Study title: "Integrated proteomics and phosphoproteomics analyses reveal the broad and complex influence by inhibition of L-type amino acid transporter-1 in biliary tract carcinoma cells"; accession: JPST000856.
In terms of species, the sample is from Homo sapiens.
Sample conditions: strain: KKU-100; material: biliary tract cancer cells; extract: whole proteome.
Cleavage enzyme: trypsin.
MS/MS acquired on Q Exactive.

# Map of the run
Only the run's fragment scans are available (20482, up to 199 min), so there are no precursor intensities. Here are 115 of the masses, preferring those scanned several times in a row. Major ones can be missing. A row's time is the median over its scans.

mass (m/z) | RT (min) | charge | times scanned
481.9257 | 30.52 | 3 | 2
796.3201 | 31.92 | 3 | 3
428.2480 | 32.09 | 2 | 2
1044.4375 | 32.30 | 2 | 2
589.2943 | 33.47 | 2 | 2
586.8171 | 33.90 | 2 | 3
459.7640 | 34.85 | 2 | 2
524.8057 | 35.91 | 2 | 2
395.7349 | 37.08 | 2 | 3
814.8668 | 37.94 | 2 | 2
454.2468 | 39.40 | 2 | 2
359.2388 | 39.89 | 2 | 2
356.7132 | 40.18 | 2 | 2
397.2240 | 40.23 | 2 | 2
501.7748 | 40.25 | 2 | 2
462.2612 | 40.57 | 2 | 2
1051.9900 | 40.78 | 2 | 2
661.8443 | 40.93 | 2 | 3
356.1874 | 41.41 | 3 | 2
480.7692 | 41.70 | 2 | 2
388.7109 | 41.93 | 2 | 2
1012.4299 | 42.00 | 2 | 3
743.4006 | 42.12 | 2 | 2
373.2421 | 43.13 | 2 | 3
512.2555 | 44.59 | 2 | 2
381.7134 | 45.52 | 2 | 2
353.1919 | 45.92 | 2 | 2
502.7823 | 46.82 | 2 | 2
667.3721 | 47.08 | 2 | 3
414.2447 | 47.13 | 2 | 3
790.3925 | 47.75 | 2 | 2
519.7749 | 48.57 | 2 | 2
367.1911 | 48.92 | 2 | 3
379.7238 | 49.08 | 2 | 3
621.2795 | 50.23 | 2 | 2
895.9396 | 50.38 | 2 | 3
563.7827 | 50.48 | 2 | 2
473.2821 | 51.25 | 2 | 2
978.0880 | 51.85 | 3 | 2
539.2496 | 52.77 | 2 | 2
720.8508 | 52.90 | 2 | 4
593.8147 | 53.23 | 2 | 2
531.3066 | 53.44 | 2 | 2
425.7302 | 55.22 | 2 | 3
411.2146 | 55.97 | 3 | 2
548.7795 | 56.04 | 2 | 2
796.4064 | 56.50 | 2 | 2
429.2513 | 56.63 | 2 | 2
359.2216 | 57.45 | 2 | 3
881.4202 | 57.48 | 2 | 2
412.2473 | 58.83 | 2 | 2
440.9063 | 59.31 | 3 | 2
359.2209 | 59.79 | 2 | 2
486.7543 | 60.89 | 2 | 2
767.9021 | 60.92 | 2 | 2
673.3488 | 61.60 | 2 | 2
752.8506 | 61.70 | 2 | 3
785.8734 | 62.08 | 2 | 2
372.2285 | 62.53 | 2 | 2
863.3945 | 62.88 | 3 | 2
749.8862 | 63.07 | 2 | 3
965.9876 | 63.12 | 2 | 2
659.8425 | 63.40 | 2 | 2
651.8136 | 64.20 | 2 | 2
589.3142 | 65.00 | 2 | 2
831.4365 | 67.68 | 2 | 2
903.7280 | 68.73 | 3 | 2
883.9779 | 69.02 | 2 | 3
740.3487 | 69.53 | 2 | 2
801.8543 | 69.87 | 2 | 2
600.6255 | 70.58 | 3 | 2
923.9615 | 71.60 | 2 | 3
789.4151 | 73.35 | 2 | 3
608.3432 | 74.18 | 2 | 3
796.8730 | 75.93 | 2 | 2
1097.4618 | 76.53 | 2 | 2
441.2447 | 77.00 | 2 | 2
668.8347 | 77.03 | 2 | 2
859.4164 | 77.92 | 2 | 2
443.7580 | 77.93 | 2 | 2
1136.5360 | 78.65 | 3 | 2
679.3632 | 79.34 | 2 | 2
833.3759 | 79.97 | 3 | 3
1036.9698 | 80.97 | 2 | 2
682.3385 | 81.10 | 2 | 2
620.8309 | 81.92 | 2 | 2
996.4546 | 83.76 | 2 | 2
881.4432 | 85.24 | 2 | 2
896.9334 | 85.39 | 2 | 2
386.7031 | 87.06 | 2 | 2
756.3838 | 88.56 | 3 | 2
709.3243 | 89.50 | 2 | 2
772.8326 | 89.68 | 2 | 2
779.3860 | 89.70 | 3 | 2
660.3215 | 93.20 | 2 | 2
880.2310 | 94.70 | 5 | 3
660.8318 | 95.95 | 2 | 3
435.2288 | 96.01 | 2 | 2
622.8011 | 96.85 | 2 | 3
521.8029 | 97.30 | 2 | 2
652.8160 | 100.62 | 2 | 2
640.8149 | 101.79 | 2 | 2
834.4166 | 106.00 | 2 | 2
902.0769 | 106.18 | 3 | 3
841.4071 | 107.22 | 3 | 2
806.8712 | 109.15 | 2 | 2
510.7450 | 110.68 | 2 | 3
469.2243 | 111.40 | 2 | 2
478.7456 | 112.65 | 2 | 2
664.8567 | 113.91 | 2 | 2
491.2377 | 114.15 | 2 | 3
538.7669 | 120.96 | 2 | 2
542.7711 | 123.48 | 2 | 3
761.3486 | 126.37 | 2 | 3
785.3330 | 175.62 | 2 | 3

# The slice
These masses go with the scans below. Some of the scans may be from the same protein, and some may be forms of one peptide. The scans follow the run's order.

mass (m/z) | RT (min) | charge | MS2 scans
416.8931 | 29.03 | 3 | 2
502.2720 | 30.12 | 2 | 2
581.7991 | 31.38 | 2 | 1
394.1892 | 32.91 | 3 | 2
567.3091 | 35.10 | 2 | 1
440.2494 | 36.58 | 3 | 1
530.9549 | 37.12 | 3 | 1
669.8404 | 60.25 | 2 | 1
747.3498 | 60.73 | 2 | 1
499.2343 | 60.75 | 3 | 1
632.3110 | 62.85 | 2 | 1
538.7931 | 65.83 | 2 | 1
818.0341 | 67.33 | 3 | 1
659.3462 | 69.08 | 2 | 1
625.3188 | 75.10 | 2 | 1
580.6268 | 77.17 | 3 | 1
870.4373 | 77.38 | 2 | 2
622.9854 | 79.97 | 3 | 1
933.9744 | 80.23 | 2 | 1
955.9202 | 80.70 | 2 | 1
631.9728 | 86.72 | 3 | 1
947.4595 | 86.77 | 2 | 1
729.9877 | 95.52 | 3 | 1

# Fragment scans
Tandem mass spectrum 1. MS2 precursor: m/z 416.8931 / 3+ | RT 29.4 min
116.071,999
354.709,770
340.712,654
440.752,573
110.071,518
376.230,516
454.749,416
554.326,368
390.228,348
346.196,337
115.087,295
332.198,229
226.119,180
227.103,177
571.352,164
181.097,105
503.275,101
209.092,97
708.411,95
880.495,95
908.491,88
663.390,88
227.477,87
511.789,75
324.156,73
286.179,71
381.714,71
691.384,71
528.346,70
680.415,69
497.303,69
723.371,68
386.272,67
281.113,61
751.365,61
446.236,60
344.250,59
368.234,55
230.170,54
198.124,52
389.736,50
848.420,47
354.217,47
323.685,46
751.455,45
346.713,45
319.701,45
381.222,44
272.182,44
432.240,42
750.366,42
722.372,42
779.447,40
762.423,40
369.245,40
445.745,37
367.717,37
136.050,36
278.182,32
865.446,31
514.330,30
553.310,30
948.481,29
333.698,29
Call: [TMT6plex]-RQGHAEPQP - very high
Protein: Isoform 7 of Cytosolic acyl coenzyme A thioester hydrolase (ACOT7, O00154-7) (or a close relative)
Peak identities: immonium H 110.07; y1 116.07; y2-H2O 226.12; y2-NH3 227.10; intact tag 230.17; b3²⁺ 286.18; y3-NH3 324.16; b4-NH3²⁺ 346.20; b4²⁺ 354.71; b5-H2O²⁺ 381.22; b5-NH3²⁺ 381.71; b1 386.27; b5²⁺ 390.23; b6-H2O²⁺ 445.75; b6-NH3²⁺ 446.24; b6²⁺ 454.75; b2-NH3 497.30; b7²⁺ 503.28; b2 514.33; b3-NH3 554.33; b3 571.35; a4 680.42; b4-NH3 691.38; b4 708.41; a5 751.46; b5-NH3 762.42; b5 779.45; a6 880.50; b6 908.49

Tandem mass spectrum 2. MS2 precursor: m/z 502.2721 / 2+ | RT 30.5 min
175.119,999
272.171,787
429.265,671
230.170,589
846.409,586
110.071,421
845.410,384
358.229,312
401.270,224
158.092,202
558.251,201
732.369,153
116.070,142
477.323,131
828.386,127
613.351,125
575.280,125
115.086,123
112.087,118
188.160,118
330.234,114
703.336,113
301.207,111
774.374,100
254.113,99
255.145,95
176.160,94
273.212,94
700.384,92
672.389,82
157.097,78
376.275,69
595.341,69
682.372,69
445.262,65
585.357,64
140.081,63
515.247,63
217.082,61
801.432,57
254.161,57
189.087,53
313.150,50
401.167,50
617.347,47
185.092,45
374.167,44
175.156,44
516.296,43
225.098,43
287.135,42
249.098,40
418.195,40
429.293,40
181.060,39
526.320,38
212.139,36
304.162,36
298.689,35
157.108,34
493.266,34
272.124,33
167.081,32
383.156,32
Call: [TMT6plex]-AGAPSSER - very high
Protein: Pleckstrin homology domain-containing family G member 2 (PLEKHG2, Q9H7P9)
Peak identities: immonium R-NH3 112.09; int PS-CO 157.10; y1-H2O 157.11; y1-NH3 158.09; int PS-H2O 167.08; y1 175.12; int PS 185.09; int SE-CO 189.09; int SE 217.08; intact tag 230.17; int PSS-H2O 254.11; int PSS 272.12; a1 273.21; y2-NH3 287.14; b1 301.21; y2 304.16; int GAPS 313.15; a2 330.23; b2 358.23; y3-NH3 374.17; int PSSE 401.17; a3 401.27; b3 429.27; parent-H2O²⁺ 493.27; b4 526.32; y5-NH3 558.25; y5 575.28; a5 585.36; b5-H2O 595.34; b5 613.35; a6 672.39; b6-H2O 682.37; b6 700.38; y7 703.34

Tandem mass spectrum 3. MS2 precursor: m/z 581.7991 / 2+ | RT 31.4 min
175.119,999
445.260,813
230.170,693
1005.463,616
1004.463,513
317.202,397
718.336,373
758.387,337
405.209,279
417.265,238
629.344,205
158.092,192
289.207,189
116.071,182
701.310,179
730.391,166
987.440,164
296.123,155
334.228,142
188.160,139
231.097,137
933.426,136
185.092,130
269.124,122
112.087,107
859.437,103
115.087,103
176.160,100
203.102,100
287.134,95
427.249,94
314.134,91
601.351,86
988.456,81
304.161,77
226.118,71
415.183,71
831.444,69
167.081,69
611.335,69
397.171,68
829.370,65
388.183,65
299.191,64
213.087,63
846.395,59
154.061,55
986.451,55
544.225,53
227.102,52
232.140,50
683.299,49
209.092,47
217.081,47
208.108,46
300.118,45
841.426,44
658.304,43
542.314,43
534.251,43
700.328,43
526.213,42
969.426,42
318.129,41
Call: [TMT6plex]-SQPSETER - very high
Protein: Integrin alpha-3 (ITGA3, P26006)
Peak identities: immonium R-NH3 112.09; y1-NH3 158.09; int PS-H2O 167.08; y1 175.12; int PS 185.09; int ET-CO 203.10; int ET-H2O 213.09; int SE 217.08; int QP 226.12; intact tag 230.17; int ET 231.10; y2-NH3 287.13; a1 289.21; int PSE-H2O 296.12; int SET-H2O 300.12; y2 304.16; int PSE 314.13; b1 317.20; int SET 318.13; y3-NH3 388.18; y3 405.21; int PSET 415.18; a2 417.27; b2-H2O 427.25; b2 445.26; y4 534.25; b3 542.31; int PSETE 544.23; a4 601.35; b4-H2O 611.34; b4 629.34; y6-H2O 700.33; y6-NH3 701.31; y6 718.34; a5 730.39; b5 758.39; y7-NH3 829.37; a6 831.44; b6-H2O 841.43; y7 846.40; b6 859.44

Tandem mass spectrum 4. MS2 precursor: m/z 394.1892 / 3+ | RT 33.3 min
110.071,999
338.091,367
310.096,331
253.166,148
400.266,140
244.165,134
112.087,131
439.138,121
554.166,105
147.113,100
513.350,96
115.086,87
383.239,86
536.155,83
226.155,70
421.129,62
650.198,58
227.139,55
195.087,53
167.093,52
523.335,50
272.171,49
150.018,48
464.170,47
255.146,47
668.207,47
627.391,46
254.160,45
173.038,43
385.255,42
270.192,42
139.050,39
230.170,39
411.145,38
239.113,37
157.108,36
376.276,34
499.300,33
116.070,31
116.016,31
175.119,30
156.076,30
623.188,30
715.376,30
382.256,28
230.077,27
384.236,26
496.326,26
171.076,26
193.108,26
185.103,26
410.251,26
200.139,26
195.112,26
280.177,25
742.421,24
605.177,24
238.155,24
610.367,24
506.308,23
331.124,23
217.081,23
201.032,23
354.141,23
Call: no confident match

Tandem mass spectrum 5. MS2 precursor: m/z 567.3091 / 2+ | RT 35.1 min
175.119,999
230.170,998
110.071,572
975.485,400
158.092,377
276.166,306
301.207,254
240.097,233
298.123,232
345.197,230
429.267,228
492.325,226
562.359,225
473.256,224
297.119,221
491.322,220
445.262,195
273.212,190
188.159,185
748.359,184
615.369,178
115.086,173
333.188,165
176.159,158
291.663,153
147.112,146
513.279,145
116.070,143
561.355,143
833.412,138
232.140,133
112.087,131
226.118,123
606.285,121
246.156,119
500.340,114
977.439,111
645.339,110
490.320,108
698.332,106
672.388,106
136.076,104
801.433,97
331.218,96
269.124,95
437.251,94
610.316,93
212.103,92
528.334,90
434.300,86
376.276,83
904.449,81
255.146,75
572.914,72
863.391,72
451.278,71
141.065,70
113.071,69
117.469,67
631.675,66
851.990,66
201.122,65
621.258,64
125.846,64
Call: [TMT6plex]-AQVSGQ[Deamidated]SAR - very high
Protein: Glycine--tRNA ligase (GARS1, P41250)
Peak identities: immonium R-NH3 112.09; y1-NH3 158.09; y1 175.12; intact tag 230.17; y2 246.16; a1 273.21; b1 301.21; y3 333.19; b2 429.27; a3 500.34; b3 528.33; y6 606.29; b4 615.37; b5 672.39; b6 801.43; y8 833.41

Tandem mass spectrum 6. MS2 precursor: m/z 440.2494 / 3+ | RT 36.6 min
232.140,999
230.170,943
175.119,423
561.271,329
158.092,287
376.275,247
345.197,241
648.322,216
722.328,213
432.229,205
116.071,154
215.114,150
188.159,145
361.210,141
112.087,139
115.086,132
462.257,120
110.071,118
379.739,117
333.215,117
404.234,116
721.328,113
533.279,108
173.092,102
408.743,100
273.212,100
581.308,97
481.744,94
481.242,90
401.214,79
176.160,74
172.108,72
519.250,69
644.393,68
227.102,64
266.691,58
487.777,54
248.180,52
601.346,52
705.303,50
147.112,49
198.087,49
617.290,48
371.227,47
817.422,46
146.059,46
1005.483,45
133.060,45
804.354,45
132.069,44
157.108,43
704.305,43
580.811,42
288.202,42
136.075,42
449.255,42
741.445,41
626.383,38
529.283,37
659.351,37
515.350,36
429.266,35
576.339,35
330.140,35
Call: [TMT6plex]-DSEPERK[TMT6plex] - high
Protein: Zinc finger protein 638 (ZNF638, Q14966)
Peak identities: immonium R-NH3 112.09; intact tag 230.17; y2²⁺ 266.69; b1 345.20; y4-NH3²⁺ 371.23; y1 376.28; y4²⁺ 379.74; a2 404.23; b2 432.23; y6²⁺ 487.78; y2-NH3 515.35; a3 533.28; b3 561.27; y3-NH3 644.39; y4-NH3 741.45

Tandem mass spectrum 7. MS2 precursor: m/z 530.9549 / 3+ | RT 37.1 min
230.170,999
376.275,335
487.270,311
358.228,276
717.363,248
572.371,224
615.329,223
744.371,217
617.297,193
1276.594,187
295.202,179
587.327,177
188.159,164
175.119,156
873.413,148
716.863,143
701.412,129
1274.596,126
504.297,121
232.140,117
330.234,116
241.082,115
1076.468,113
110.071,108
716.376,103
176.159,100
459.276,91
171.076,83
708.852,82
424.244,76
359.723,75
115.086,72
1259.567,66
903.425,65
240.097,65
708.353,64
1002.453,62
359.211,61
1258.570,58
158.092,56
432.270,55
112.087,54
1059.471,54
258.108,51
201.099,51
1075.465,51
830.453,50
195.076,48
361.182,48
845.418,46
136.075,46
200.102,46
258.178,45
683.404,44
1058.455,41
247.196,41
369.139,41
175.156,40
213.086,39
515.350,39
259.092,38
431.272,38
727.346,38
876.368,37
Call: [TMT6plex]-QEQEEEGRK[TMT6plex] - very high
Protein: Isoform 7 of Cytosolic acyl coenzyme A thioester hydrolase (ACOT7, O00154-7) (or a close relative)
Peak identities: immonium R-NH3 112.09; intact tag 230.17; y2-NH3²⁺ 258.18; y3²⁺ 295.20; a1 330.23; b1 358.23; y4²⁺ 359.72; y1 376.28; y5²⁺ 424.24; a2 459.28; b2 487.27; y2-NH3 515.35; y3-NH3 572.37; b3 615.33; y4-NH3 701.41; a4 716.38; b4-NH3 727.35; b4 744.37; y5-NH3 830.45; a5 845.42; b5 873.41; b6 1002.45; b7 1059.47

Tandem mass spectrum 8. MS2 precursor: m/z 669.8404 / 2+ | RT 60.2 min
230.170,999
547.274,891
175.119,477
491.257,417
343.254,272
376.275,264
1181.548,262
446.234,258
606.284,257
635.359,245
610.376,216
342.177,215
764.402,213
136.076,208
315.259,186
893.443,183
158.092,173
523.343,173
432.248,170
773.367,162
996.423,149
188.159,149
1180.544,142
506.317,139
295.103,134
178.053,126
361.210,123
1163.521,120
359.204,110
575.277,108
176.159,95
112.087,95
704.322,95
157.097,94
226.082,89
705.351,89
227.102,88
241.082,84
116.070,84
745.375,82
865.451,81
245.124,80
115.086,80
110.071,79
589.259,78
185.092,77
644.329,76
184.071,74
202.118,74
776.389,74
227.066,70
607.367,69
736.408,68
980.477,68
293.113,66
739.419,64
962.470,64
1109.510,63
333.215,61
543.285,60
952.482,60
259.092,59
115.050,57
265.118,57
Call: [TMT6plex]-LYEEESPSR - very high
Protein: Methylenetetrahydrofolate reductase (NADPH) (MTHFR, P42898)
Peak identities: immonium R-NH3 112.09; immonium Y 136.08; y1-NH3 158.09; y1 175.12; intact tag 230.17; y2-NH3 245.12; a1 315.26; y3-NH3 342.18; b1 343.25; y3 359.20; y4 446.23; b2 506.32; y5 575.28; a3 607.37; b3 635.36; y6 704.32; a4 736.41; b4 764.40; a5 865.45; b5 893.44; a6 952.48; b6-H2O 962.47; b6 980.48; y8 996.42

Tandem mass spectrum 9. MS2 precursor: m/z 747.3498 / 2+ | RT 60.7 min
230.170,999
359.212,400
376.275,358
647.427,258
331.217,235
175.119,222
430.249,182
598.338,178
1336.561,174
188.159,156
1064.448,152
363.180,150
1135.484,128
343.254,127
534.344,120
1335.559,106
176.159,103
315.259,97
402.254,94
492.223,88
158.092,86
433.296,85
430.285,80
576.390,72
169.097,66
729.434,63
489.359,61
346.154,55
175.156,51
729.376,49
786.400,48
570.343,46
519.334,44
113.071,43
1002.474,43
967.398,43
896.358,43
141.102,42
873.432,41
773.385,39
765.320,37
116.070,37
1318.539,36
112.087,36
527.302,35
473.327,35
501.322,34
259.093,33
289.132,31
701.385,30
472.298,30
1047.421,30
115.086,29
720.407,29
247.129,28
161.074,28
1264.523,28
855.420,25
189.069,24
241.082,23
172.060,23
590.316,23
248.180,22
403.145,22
Call: [TMT6plex]-EAPAMGSEEGMR - very high
Protein: Mitotic deacetylase-associated SANT domain protein (MIDEAS, Q6PJG2)
Peak identities: immonium R-NH3 112.09; y1-NH3 158.09; y1 175.12; intact tag 230.17; y2-NH3 289.13; a1 331.22; y3-NH3 346.15; b1 359.21; y3 363.18; a2 402.25; int GSEE 403.15; b2 430.25; y4 492.22; b3 527.30; a4 570.34; b4 598.34; a5 701.39; b5 729.38; y7 765.32; b6 786.40; b7-H2O 855.42; b7 873.43; y8 896.36; y9 967.40; b8 1002.47; y10-NH3 1047.42; y10 1064.45; y11 1135.48

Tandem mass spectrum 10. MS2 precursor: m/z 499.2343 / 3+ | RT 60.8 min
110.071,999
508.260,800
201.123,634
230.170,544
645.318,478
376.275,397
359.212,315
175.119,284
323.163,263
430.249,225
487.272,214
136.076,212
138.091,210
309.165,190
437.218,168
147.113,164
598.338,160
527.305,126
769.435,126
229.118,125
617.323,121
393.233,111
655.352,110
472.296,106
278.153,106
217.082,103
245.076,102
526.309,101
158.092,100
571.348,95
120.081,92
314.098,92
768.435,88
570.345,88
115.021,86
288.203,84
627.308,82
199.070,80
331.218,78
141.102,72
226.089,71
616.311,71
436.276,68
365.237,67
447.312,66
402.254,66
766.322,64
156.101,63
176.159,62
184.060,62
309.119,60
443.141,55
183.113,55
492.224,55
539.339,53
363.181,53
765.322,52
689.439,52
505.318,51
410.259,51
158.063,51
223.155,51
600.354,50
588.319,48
Call: [TMT6plex]-EAPAMGSEEGMR as its M+2 isotope - high
Protein: Mitotic deacetylase-associated SANT domain protein (MIDEAS, Q6PJG2)
Peak identities: y1-NH3 158.09; y1 175.12; intact tag 230.17; a1 331.22; b1 359.21; y3 363.18; a2 402.25; b2 430.25; y4 492.22; b3 527.31; a4 570.35; a4 13C 571.35; b4 598.34; y7 765.32; y7 13C 766.32

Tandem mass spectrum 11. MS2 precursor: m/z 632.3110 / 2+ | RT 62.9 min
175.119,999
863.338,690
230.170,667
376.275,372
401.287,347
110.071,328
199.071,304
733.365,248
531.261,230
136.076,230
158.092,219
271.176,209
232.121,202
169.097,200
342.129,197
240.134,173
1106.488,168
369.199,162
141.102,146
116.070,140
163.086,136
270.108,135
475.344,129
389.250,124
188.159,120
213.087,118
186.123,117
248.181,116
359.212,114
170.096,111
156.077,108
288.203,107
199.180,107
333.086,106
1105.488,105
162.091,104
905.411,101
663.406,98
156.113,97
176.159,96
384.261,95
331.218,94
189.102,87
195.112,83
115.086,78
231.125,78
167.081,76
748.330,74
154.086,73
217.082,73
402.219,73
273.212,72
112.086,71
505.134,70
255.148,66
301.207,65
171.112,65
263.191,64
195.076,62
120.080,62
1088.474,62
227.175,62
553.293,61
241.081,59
Call: [TMT6plex]-EGDC[Carbamidomethyl]GDILR - very high
Protein: Thialysine N-epsilon-acetyltransferase (SAT2, Q96F10)
Peak identities: immonium R-NH3 112.09; y1-NH3 158.09; y1 175.12; intact tag 230.17; y2-NH3 271.18; y2 288.20; a1 331.22; int GDC[Carbamidomethyl] 333.09; b1 359.21; y3-NH3 384.26; y3 401.29; b3 531.26; y6 733.37; b6 863.34; y8 905.41

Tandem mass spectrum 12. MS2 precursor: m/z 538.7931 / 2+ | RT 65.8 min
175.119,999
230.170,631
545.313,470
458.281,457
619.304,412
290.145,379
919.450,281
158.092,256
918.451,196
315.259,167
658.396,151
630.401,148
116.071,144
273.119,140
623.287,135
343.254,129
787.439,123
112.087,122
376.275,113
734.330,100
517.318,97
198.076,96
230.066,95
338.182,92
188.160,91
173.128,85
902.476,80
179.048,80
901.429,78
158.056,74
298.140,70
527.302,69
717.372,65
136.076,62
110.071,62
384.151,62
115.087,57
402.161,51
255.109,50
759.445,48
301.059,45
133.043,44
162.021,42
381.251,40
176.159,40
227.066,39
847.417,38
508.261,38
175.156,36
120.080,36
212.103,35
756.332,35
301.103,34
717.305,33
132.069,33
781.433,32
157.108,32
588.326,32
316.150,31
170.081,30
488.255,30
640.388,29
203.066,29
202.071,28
Call: [TMT6plex]-IDSIEDR - very high
Protein: FAS-associated death domain protein (FADD, Q13158)
Peak identities: immonium R-NH3 112.09; y1-H2O 157.11; y1-NH3 158.09; y1 175.12; int DS 203.07; intact tag 230.17; y2-NH3 273.12; y2 290.15; int DSI-H2O 298.14; a1 315.26; int DSI 316.15; b1 343.25; y3-NH3 402.16; b2 458.28; a3 517.32; b3-H2O 527.30; b3 545.31; y5 619.30; a4 630.40; b4-H2O 640.39; b4 658.40; y6-NH3 717.31; y6 734.33; a5 759.45; b5 787.44

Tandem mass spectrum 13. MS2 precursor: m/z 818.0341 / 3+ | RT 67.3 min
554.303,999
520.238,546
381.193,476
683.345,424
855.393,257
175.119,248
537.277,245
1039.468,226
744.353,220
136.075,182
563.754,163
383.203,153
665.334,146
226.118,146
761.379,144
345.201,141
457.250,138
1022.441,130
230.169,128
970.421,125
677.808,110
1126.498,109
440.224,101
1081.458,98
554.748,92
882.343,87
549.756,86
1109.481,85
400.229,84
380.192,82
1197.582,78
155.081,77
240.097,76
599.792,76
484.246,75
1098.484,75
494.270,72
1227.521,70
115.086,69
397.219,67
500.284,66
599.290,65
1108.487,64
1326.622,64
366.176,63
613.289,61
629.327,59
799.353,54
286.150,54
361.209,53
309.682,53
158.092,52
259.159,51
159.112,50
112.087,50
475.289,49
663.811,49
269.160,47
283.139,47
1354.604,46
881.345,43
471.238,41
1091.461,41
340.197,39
Call: [TMT6plex]-MREDYDSVEQDGDEPGPQR - very high
Protein: RNA-binding protein 8A (RBM8A, Q9Y5S9)
Peak identities: immonium R-NH3 112.09; immonium Y 136.08; int PG 155.08; y1-NH3 158.09; y1 175.12; int PQ 226.12; intact tag 230.17; b2²⁺ 259.16; int GPQ 283.14; y2-NH3 286.15; b1 361.21; int PGPQ 380.19; b4²⁺ 381.19; y3-NH3 383.20; y3 400.23; y4-NH3 440.22; y4 457.25; b2-NH3 500.28; b6²⁺ 520.24; y5-NH3 537.28; y5 554.30; b7-H2O²⁺ 554.75; b7²⁺ 563.75; b8²⁺ 613.29; b3-NH3 629.33; y6-H2O 665.33; b9²⁺ 677.81; y6 683.35; b4-NH3 744.35; b4 761.38; b11²⁺ 799.35; y8 855.39; y9 970.42; b6-NH3 1022.44; b6 1039.47; y10-NH3 1081.46; y10 1098.48; b7-H2O 1108.49; b7-NH3 1109.48; b7 1126.50; y11 1227.52; a9 1326.62; b9 1354.60

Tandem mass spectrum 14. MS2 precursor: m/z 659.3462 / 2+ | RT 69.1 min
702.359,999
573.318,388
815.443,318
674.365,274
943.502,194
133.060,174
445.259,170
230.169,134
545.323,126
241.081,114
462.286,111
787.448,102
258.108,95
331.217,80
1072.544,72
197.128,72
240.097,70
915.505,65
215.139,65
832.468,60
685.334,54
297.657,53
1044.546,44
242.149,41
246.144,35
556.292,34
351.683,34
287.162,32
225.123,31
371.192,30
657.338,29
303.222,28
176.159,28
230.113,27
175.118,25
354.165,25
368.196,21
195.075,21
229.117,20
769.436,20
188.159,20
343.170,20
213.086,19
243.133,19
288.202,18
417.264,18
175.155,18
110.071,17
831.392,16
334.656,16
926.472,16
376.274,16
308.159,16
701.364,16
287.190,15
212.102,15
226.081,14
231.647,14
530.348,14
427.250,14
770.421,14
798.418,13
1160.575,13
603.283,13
Call: not identified

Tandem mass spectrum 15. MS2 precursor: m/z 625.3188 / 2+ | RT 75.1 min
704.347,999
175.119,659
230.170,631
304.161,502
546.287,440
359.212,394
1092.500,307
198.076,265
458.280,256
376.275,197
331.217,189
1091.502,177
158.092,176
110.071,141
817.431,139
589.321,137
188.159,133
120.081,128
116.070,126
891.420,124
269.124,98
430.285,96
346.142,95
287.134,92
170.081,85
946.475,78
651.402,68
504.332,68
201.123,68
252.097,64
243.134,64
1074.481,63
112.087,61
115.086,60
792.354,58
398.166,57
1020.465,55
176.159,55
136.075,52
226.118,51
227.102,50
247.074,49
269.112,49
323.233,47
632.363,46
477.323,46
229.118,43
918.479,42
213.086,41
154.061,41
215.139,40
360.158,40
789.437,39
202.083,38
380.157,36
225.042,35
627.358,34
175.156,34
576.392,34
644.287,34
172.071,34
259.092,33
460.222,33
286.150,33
Call: [TMT6plex]-EVMDLEER - very high
Protein: Mitogen-activated protein kinase 8 (MAPK8, P45983)
Peak identities: immonium R-NH3 112.09; y1-NH3 158.09; y1 175.12; int DL-CO 201.12; int LE-CO 215.14; int DL 229.12; intact tag 230.17; int LE 243.13; int MD 247.07; int EE 259.09; y2-H2O 286.15; y2-NH3 287.13; y2 304.16; a1 331.22; int VMD 346.14; b1 359.21; int MDL 360.16; a2 430.29; b2 458.28; y4 546.29; b3 589.32; y5-NH3 644.29; b4 704.35; a5 789.44; y6 792.35; b5 817.43; y7 891.42; a6 918.48; b6 946.48

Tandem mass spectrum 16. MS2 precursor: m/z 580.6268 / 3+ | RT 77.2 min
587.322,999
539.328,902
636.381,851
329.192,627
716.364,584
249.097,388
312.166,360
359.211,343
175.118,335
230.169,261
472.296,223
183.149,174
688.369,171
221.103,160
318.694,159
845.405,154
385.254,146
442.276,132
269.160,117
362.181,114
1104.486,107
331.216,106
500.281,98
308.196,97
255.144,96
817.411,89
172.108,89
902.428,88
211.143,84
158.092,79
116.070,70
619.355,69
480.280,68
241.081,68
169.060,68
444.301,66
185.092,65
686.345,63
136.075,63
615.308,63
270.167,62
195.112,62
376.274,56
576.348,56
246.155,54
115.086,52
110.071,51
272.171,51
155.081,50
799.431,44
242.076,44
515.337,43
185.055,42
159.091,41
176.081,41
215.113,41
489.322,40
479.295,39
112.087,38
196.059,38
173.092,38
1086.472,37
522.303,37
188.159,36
Call: [TMT6plex]-ELDEEGSDPPLPGR - very high
Protein: Protein cholesin (CHLSN, Q9BRJ6)
Peak identities: immonium R-NH3 112.09; int PG 155.08; y1-NH3 158.09; y1 175.12; int PL-CO 183.15; int PP 195.11; int PL 211.14; y2-NH3 215.11; intact tag 230.17; y5²⁺ 270.17; int PPL 308.20; y3-NH3 312.17; y6²⁺ 318.69; y3 329.19; a1 331.22; b1 359.21; y4 442.28; a2 444.30; b2 472.30; y5-NH3 522.30; y5 539.33; b3 587.32; y6-NH3 619.36; y6 636.38; a4 688.37; b4 716.36; a5 817.41; b5 845.41; b6 902.43; b8-H2O 1086.47; b8 1104.49

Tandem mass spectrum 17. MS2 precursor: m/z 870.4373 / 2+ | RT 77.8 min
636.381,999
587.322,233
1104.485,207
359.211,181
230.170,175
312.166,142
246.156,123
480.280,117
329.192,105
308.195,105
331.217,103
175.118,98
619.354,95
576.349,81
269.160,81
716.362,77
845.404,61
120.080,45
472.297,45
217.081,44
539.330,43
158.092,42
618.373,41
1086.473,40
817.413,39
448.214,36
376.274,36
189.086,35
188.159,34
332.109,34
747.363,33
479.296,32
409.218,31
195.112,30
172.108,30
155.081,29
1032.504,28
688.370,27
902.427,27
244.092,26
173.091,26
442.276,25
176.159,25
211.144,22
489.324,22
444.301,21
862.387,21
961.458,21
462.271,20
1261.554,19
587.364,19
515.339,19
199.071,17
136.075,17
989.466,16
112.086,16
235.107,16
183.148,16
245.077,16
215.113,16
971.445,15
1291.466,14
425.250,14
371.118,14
The same neutral mass as scan 16, at another charge. Shared peaks include scan 16's b5, b6, b8, y1, y3, y4, y5 and y6.
Call: [TMT6plex]-ELDEEGSDPPLPGR - very high
Protein: Protein cholesin (CHLSN, Q9BRJ6)
Peak identities: immonium R-NH3 112.09; int PG 155.08; y1-NH3 158.09; y1 175.12; int PL-CO 183.15; int PP 195.11; int PL 211.14; y2-NH3 215.11; int DE-CO 217.08; intact tag 230.17; int DE 245.08; int PPL 308.20; y3-NH3 312.17; y3 329.19; a1 331.22; b1 359.21; y4-NH3 425.25; y4 442.28; a2 444.30; int PPLPG 462.27; b2 472.30; y5 539.33; b3 587.32; y6-NH3 619.35; y6 636.38; a4 688.37; b4 716.36; a5 817.41; b5 845.40; b6 902.43; a7 961.46; b7-H2O 971.45; b7 989.47; b8-H2O 1086.47; b8 1104.49

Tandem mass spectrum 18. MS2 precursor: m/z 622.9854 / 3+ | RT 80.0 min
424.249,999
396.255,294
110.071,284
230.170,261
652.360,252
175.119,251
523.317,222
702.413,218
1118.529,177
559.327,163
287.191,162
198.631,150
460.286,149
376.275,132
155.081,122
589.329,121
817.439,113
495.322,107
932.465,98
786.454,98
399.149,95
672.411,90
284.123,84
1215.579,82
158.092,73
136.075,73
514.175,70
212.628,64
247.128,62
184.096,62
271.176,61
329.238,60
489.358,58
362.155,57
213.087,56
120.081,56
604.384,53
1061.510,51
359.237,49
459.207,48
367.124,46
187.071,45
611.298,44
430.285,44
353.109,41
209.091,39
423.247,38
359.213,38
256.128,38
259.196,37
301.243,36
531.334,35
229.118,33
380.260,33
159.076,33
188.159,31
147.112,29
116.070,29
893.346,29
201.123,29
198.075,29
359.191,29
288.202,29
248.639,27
Call: [TMT6plex]-GHVEPGEDDLETALR - very high
Protein: Bis(5'-nucleosyl)-tetraphosphatase [asymmetrical] (NUDT2, P50583)
Peak identities: immonium H 110.07; int PG 155.08; y1-NH3 158.09; int GE-CO 159.08; y1 175.12; int GE 187.07; int VE-CO 201.12; b2²⁺ 212.63; int VE 229.12; intact tag 230.17; a1 259.20; y2-NH3 271.18; int EPG 284.12; b1 287.19; y2 288.20; y3 359.24; a2 396.26; int PGED 399.15; b2 424.25; int DLET 459.21; y4 460.29; a3 495.32; int PGEDD 514.18; b3 523.32; y5 589.33; b4 652.36; y6 702.41; y7 817.44; y8 932.47; y9 1061.51; y10 1118.53; y11 1215.58

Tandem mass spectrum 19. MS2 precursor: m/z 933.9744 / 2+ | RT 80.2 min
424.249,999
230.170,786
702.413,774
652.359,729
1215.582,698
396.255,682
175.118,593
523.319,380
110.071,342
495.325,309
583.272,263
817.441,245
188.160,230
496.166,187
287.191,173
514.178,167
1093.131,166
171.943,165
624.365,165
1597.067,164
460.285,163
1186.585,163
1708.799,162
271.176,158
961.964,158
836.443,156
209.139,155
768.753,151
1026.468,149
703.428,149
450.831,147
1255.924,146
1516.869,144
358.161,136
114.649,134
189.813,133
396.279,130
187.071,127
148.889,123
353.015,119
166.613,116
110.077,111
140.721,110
The same neutral mass as scan 18, in a different charge state and at about the same time. Shared peaks include scan 18's b2, b3, b4, y1, y4, y6, y7 and y11.
Call: [TMT6plex]-GHVEPGEDDLETALR - very high
Protein: Bis(5'-nucleosyl)-tetraphosphatase [asymmetrical] (NUDT2, P50583)
Peak identities: immonium H 110.07; y1 175.12; int GE 187.07; intact tag 230.17; y2-NH3 271.18; b1 287.19; int DLE 358.16; a2 396.26; b2 424.25; y4 460.29; a3 495.33; int PGEDD 514.18; b3 523.32; b9²⁺ 583.27; a4 624.37; b4 652.36; y6 702.41; y7 817.44; y11 1215.58

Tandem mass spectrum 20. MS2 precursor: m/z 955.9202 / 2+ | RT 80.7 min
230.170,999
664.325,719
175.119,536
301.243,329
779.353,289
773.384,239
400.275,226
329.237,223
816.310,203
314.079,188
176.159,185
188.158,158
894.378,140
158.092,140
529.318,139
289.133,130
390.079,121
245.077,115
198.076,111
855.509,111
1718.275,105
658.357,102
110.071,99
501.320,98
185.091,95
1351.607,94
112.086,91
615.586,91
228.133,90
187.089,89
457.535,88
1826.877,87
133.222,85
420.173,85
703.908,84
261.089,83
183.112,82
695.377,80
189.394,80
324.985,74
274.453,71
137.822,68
Call: [TMT6plex]-VAEEDEDDDGGIMMR - very high
Protein: Sodium/hydrogen exchanger 1 (SLC9A1, P19634)
Peak identities: immonium R-NH3 112.09; y1-NH3 158.09; y1 175.12; int GGI 228.13; intact tag 230.17; int ED 245.08; y2-NH3 289.13; a1 301.24; b1 329.24; b2 400.28; y3-NH3 420.17; a3 501.32; b3 529.32; b4 658.36; y6 664.33; b5 773.38; y7 779.35; y8 894.38

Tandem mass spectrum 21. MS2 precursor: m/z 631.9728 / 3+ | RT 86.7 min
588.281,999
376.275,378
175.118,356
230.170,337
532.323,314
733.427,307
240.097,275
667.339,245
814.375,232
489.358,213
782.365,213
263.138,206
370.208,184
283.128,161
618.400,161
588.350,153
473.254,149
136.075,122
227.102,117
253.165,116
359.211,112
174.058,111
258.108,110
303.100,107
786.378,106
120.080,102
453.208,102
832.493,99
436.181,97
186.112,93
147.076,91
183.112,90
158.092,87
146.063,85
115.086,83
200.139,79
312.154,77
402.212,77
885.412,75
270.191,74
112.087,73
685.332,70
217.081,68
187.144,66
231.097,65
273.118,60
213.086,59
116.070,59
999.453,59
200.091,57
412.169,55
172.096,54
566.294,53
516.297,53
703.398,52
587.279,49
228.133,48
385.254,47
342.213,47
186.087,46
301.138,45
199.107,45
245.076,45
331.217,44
Call: [TMT6plex]-ENDPEANIDTIYDR - very high
Protein: Zinc finger protein 638 (ZNF638, Q14966)
Peak identities: immonium R-NH3 112.09; immonium Y 136.08; y1-NH3 158.09; y1 175.12; intact tag 230.17; y2-NH3 273.12; a1 331.22; b1 359.21; y3-NH3 436.18; y3 453.21; b2 473.25; y4 566.29; b3 588.28; y5 667.34; b4 685.33; y6 782.37; a5 786.38; b5 814.38; b6 885.41; b7 999.45

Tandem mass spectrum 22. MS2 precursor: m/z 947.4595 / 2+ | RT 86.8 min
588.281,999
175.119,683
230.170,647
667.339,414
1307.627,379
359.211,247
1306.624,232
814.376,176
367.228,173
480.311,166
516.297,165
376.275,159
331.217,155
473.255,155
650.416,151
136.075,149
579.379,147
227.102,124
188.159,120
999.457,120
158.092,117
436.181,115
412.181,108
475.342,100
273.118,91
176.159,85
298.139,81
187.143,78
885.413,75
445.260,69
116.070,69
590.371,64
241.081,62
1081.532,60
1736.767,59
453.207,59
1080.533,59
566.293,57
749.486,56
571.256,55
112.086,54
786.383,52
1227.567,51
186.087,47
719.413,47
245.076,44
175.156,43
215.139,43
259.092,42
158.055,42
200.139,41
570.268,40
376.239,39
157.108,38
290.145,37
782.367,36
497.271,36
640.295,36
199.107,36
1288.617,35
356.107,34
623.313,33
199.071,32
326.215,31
Same neutral mass as scan 21, at another charge and at about the same time. Shared peaks include that scan's b5, b6, b7, y1, y3, y4, y5 and y6.
Call: [TMT6plex]-ENDPEANIDTIYDR - very high
Protein: Zinc finger protein 638 (ZNF638, Q14966)
Peak identities: immonium R-NH3 112.09; immonium Y 136.08; y1-H2O 157.11; y1-NH3 158.09; y1 175.12; int AN 186.09; int TI-CO 187.14; int PE-CO 199.11; int TI 215.14; int PE 227.10; intact tag 230.17; y2-NH3 273.12; y2 290.15; int PEA 298.14; a1 331.22; b1 359.21; int PEAN 412.18; y3-NH3 436.18; a2 445.26; y3 453.21; b2 473.26; y4 566.29; b3-H2O 570.27; b3-NH3 571.26; b3 588.28; int PEANID 640.30; y5 667.34; y6 782.37; a5 786.38; b5 814.38; b6 885.41; b7 999.46; y9 1080.53; y9 13C 1081.53; b9 1227.57; y11-H2O 1288.62; y11 1306.62

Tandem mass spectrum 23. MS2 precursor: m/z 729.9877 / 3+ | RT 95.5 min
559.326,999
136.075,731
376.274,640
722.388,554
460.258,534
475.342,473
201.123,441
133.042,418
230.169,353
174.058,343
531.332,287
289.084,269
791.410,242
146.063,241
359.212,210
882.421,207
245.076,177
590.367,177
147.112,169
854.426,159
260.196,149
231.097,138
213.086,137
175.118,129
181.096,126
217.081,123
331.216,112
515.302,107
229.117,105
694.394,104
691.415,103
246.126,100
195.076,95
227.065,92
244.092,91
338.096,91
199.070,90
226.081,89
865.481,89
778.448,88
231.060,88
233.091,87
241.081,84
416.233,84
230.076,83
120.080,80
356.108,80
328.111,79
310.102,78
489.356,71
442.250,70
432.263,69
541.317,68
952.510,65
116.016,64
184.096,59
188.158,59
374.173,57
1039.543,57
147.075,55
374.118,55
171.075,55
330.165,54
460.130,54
Call: [Acetyl]-MDIEDEENMSSSSTDVK[TMT6plex] - very high
Protein: Double-stranded RNA-specific editase 1 (ADARB1, P78563)
Peak identities: a1 146.06; b1 174.06; intact tag 230.17; b2 289.08; int EDE-H2O 356.11; int EDE 374.12; a3 374.17; y1 376.27; y2 475.34; y3 590.37; y4 691.42; y5 778.45; y6 865.48; y7 952.51; y8 1039.54

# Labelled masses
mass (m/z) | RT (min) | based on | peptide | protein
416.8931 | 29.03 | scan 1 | [TMT6plex]-RQGHAEPQP | ACOT7 (or a close relative)
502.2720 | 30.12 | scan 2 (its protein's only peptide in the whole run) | [TMT6plex]-AGAPSSER | PLEKHG2 (rests on one peptide)
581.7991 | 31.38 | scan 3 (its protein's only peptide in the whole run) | [TMT6plex]-SQPSETER | ITGA3 (rests on one peptide)
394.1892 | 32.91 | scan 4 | unknown | -
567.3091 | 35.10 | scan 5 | [TMT6plex]-AQVSGQ[Deamidated]SAR | GARS1
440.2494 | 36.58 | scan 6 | [TMT6plex]-DSEPERK[TMT6plex] | ZNF638
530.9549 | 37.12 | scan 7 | [TMT6plex]-QEQEEEGRK[TMT6plex] | ACOT7 (or a close relative)
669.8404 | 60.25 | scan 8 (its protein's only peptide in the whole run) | [TMT6plex]-LYEEESPSR | MTHFR (rests on one peptide)
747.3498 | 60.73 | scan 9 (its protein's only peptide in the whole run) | [TMT6plex]-EAPAMGSEEGMR | MIDEAS (rests on one peptide)
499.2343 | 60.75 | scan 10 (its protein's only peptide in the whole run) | [TMT6plex]-EAPAMGSEEGMR as its M+2 isotope | MIDEAS (rests on one peptide)
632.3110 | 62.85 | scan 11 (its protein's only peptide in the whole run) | [TMT6plex]-EGDC[Carbamidomethyl]GDILR | SAT2 (rests on one peptide)
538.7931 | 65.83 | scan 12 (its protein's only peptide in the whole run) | [TMT6plex]-IDSIEDR | FADD (rests on one peptide)
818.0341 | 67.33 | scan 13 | [TMT6plex]-MREDYDSVEQDGDEPGPQR | RBM8A
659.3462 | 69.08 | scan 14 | unknown | -
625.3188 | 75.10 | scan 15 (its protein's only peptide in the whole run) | [TMT6plex]-EVMDLEER | MAPK8 (rests on one peptide)
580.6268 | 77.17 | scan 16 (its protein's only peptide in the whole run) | [TMT6plex]-ELDEEGSDPPLPGR | CHLSN (rests on one peptide)
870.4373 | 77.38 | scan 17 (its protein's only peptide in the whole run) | [TMT6plex]-ELDEEGSDPPLPGR | CHLSN (rests on one peptide)
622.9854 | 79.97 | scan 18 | [TMT6plex]-GHVEPGEDDLETALR | NUDT2
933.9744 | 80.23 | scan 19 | [TMT6plex]-GHVEPGEDDLETALR | NUDT2
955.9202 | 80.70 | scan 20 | [TMT6plex]-VAEEDEDDDGGIMMR | SLC9A1
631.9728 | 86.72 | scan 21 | [TMT6plex]-ENDPEANIDTIYDR | ZNF638
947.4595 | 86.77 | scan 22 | [TMT6plex]-ENDPEANIDTIYDR | ZNF638
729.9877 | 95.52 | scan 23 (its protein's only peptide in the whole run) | [Acetyl]-MDIEDEENMSSSSTDVK[TMT6plex] | ADARB1 (rests on one peptide)

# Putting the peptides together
- Scans 1 and 7: 2 peptides of Isoform 7 of Cytosolic acyl coenzyme A thioester hydrolase (ACOT7, O00154-7). These scans cover residues 174-182 and 362-370 of its 370 residues. Each could also come from a close relative.
- Scans 6, 21 and 22: 2 peptides of Zinc finger protein 638 (ZNF638, Q14966). These scans cover residues 996-1009 and 1892-1898 of its 1978 residues.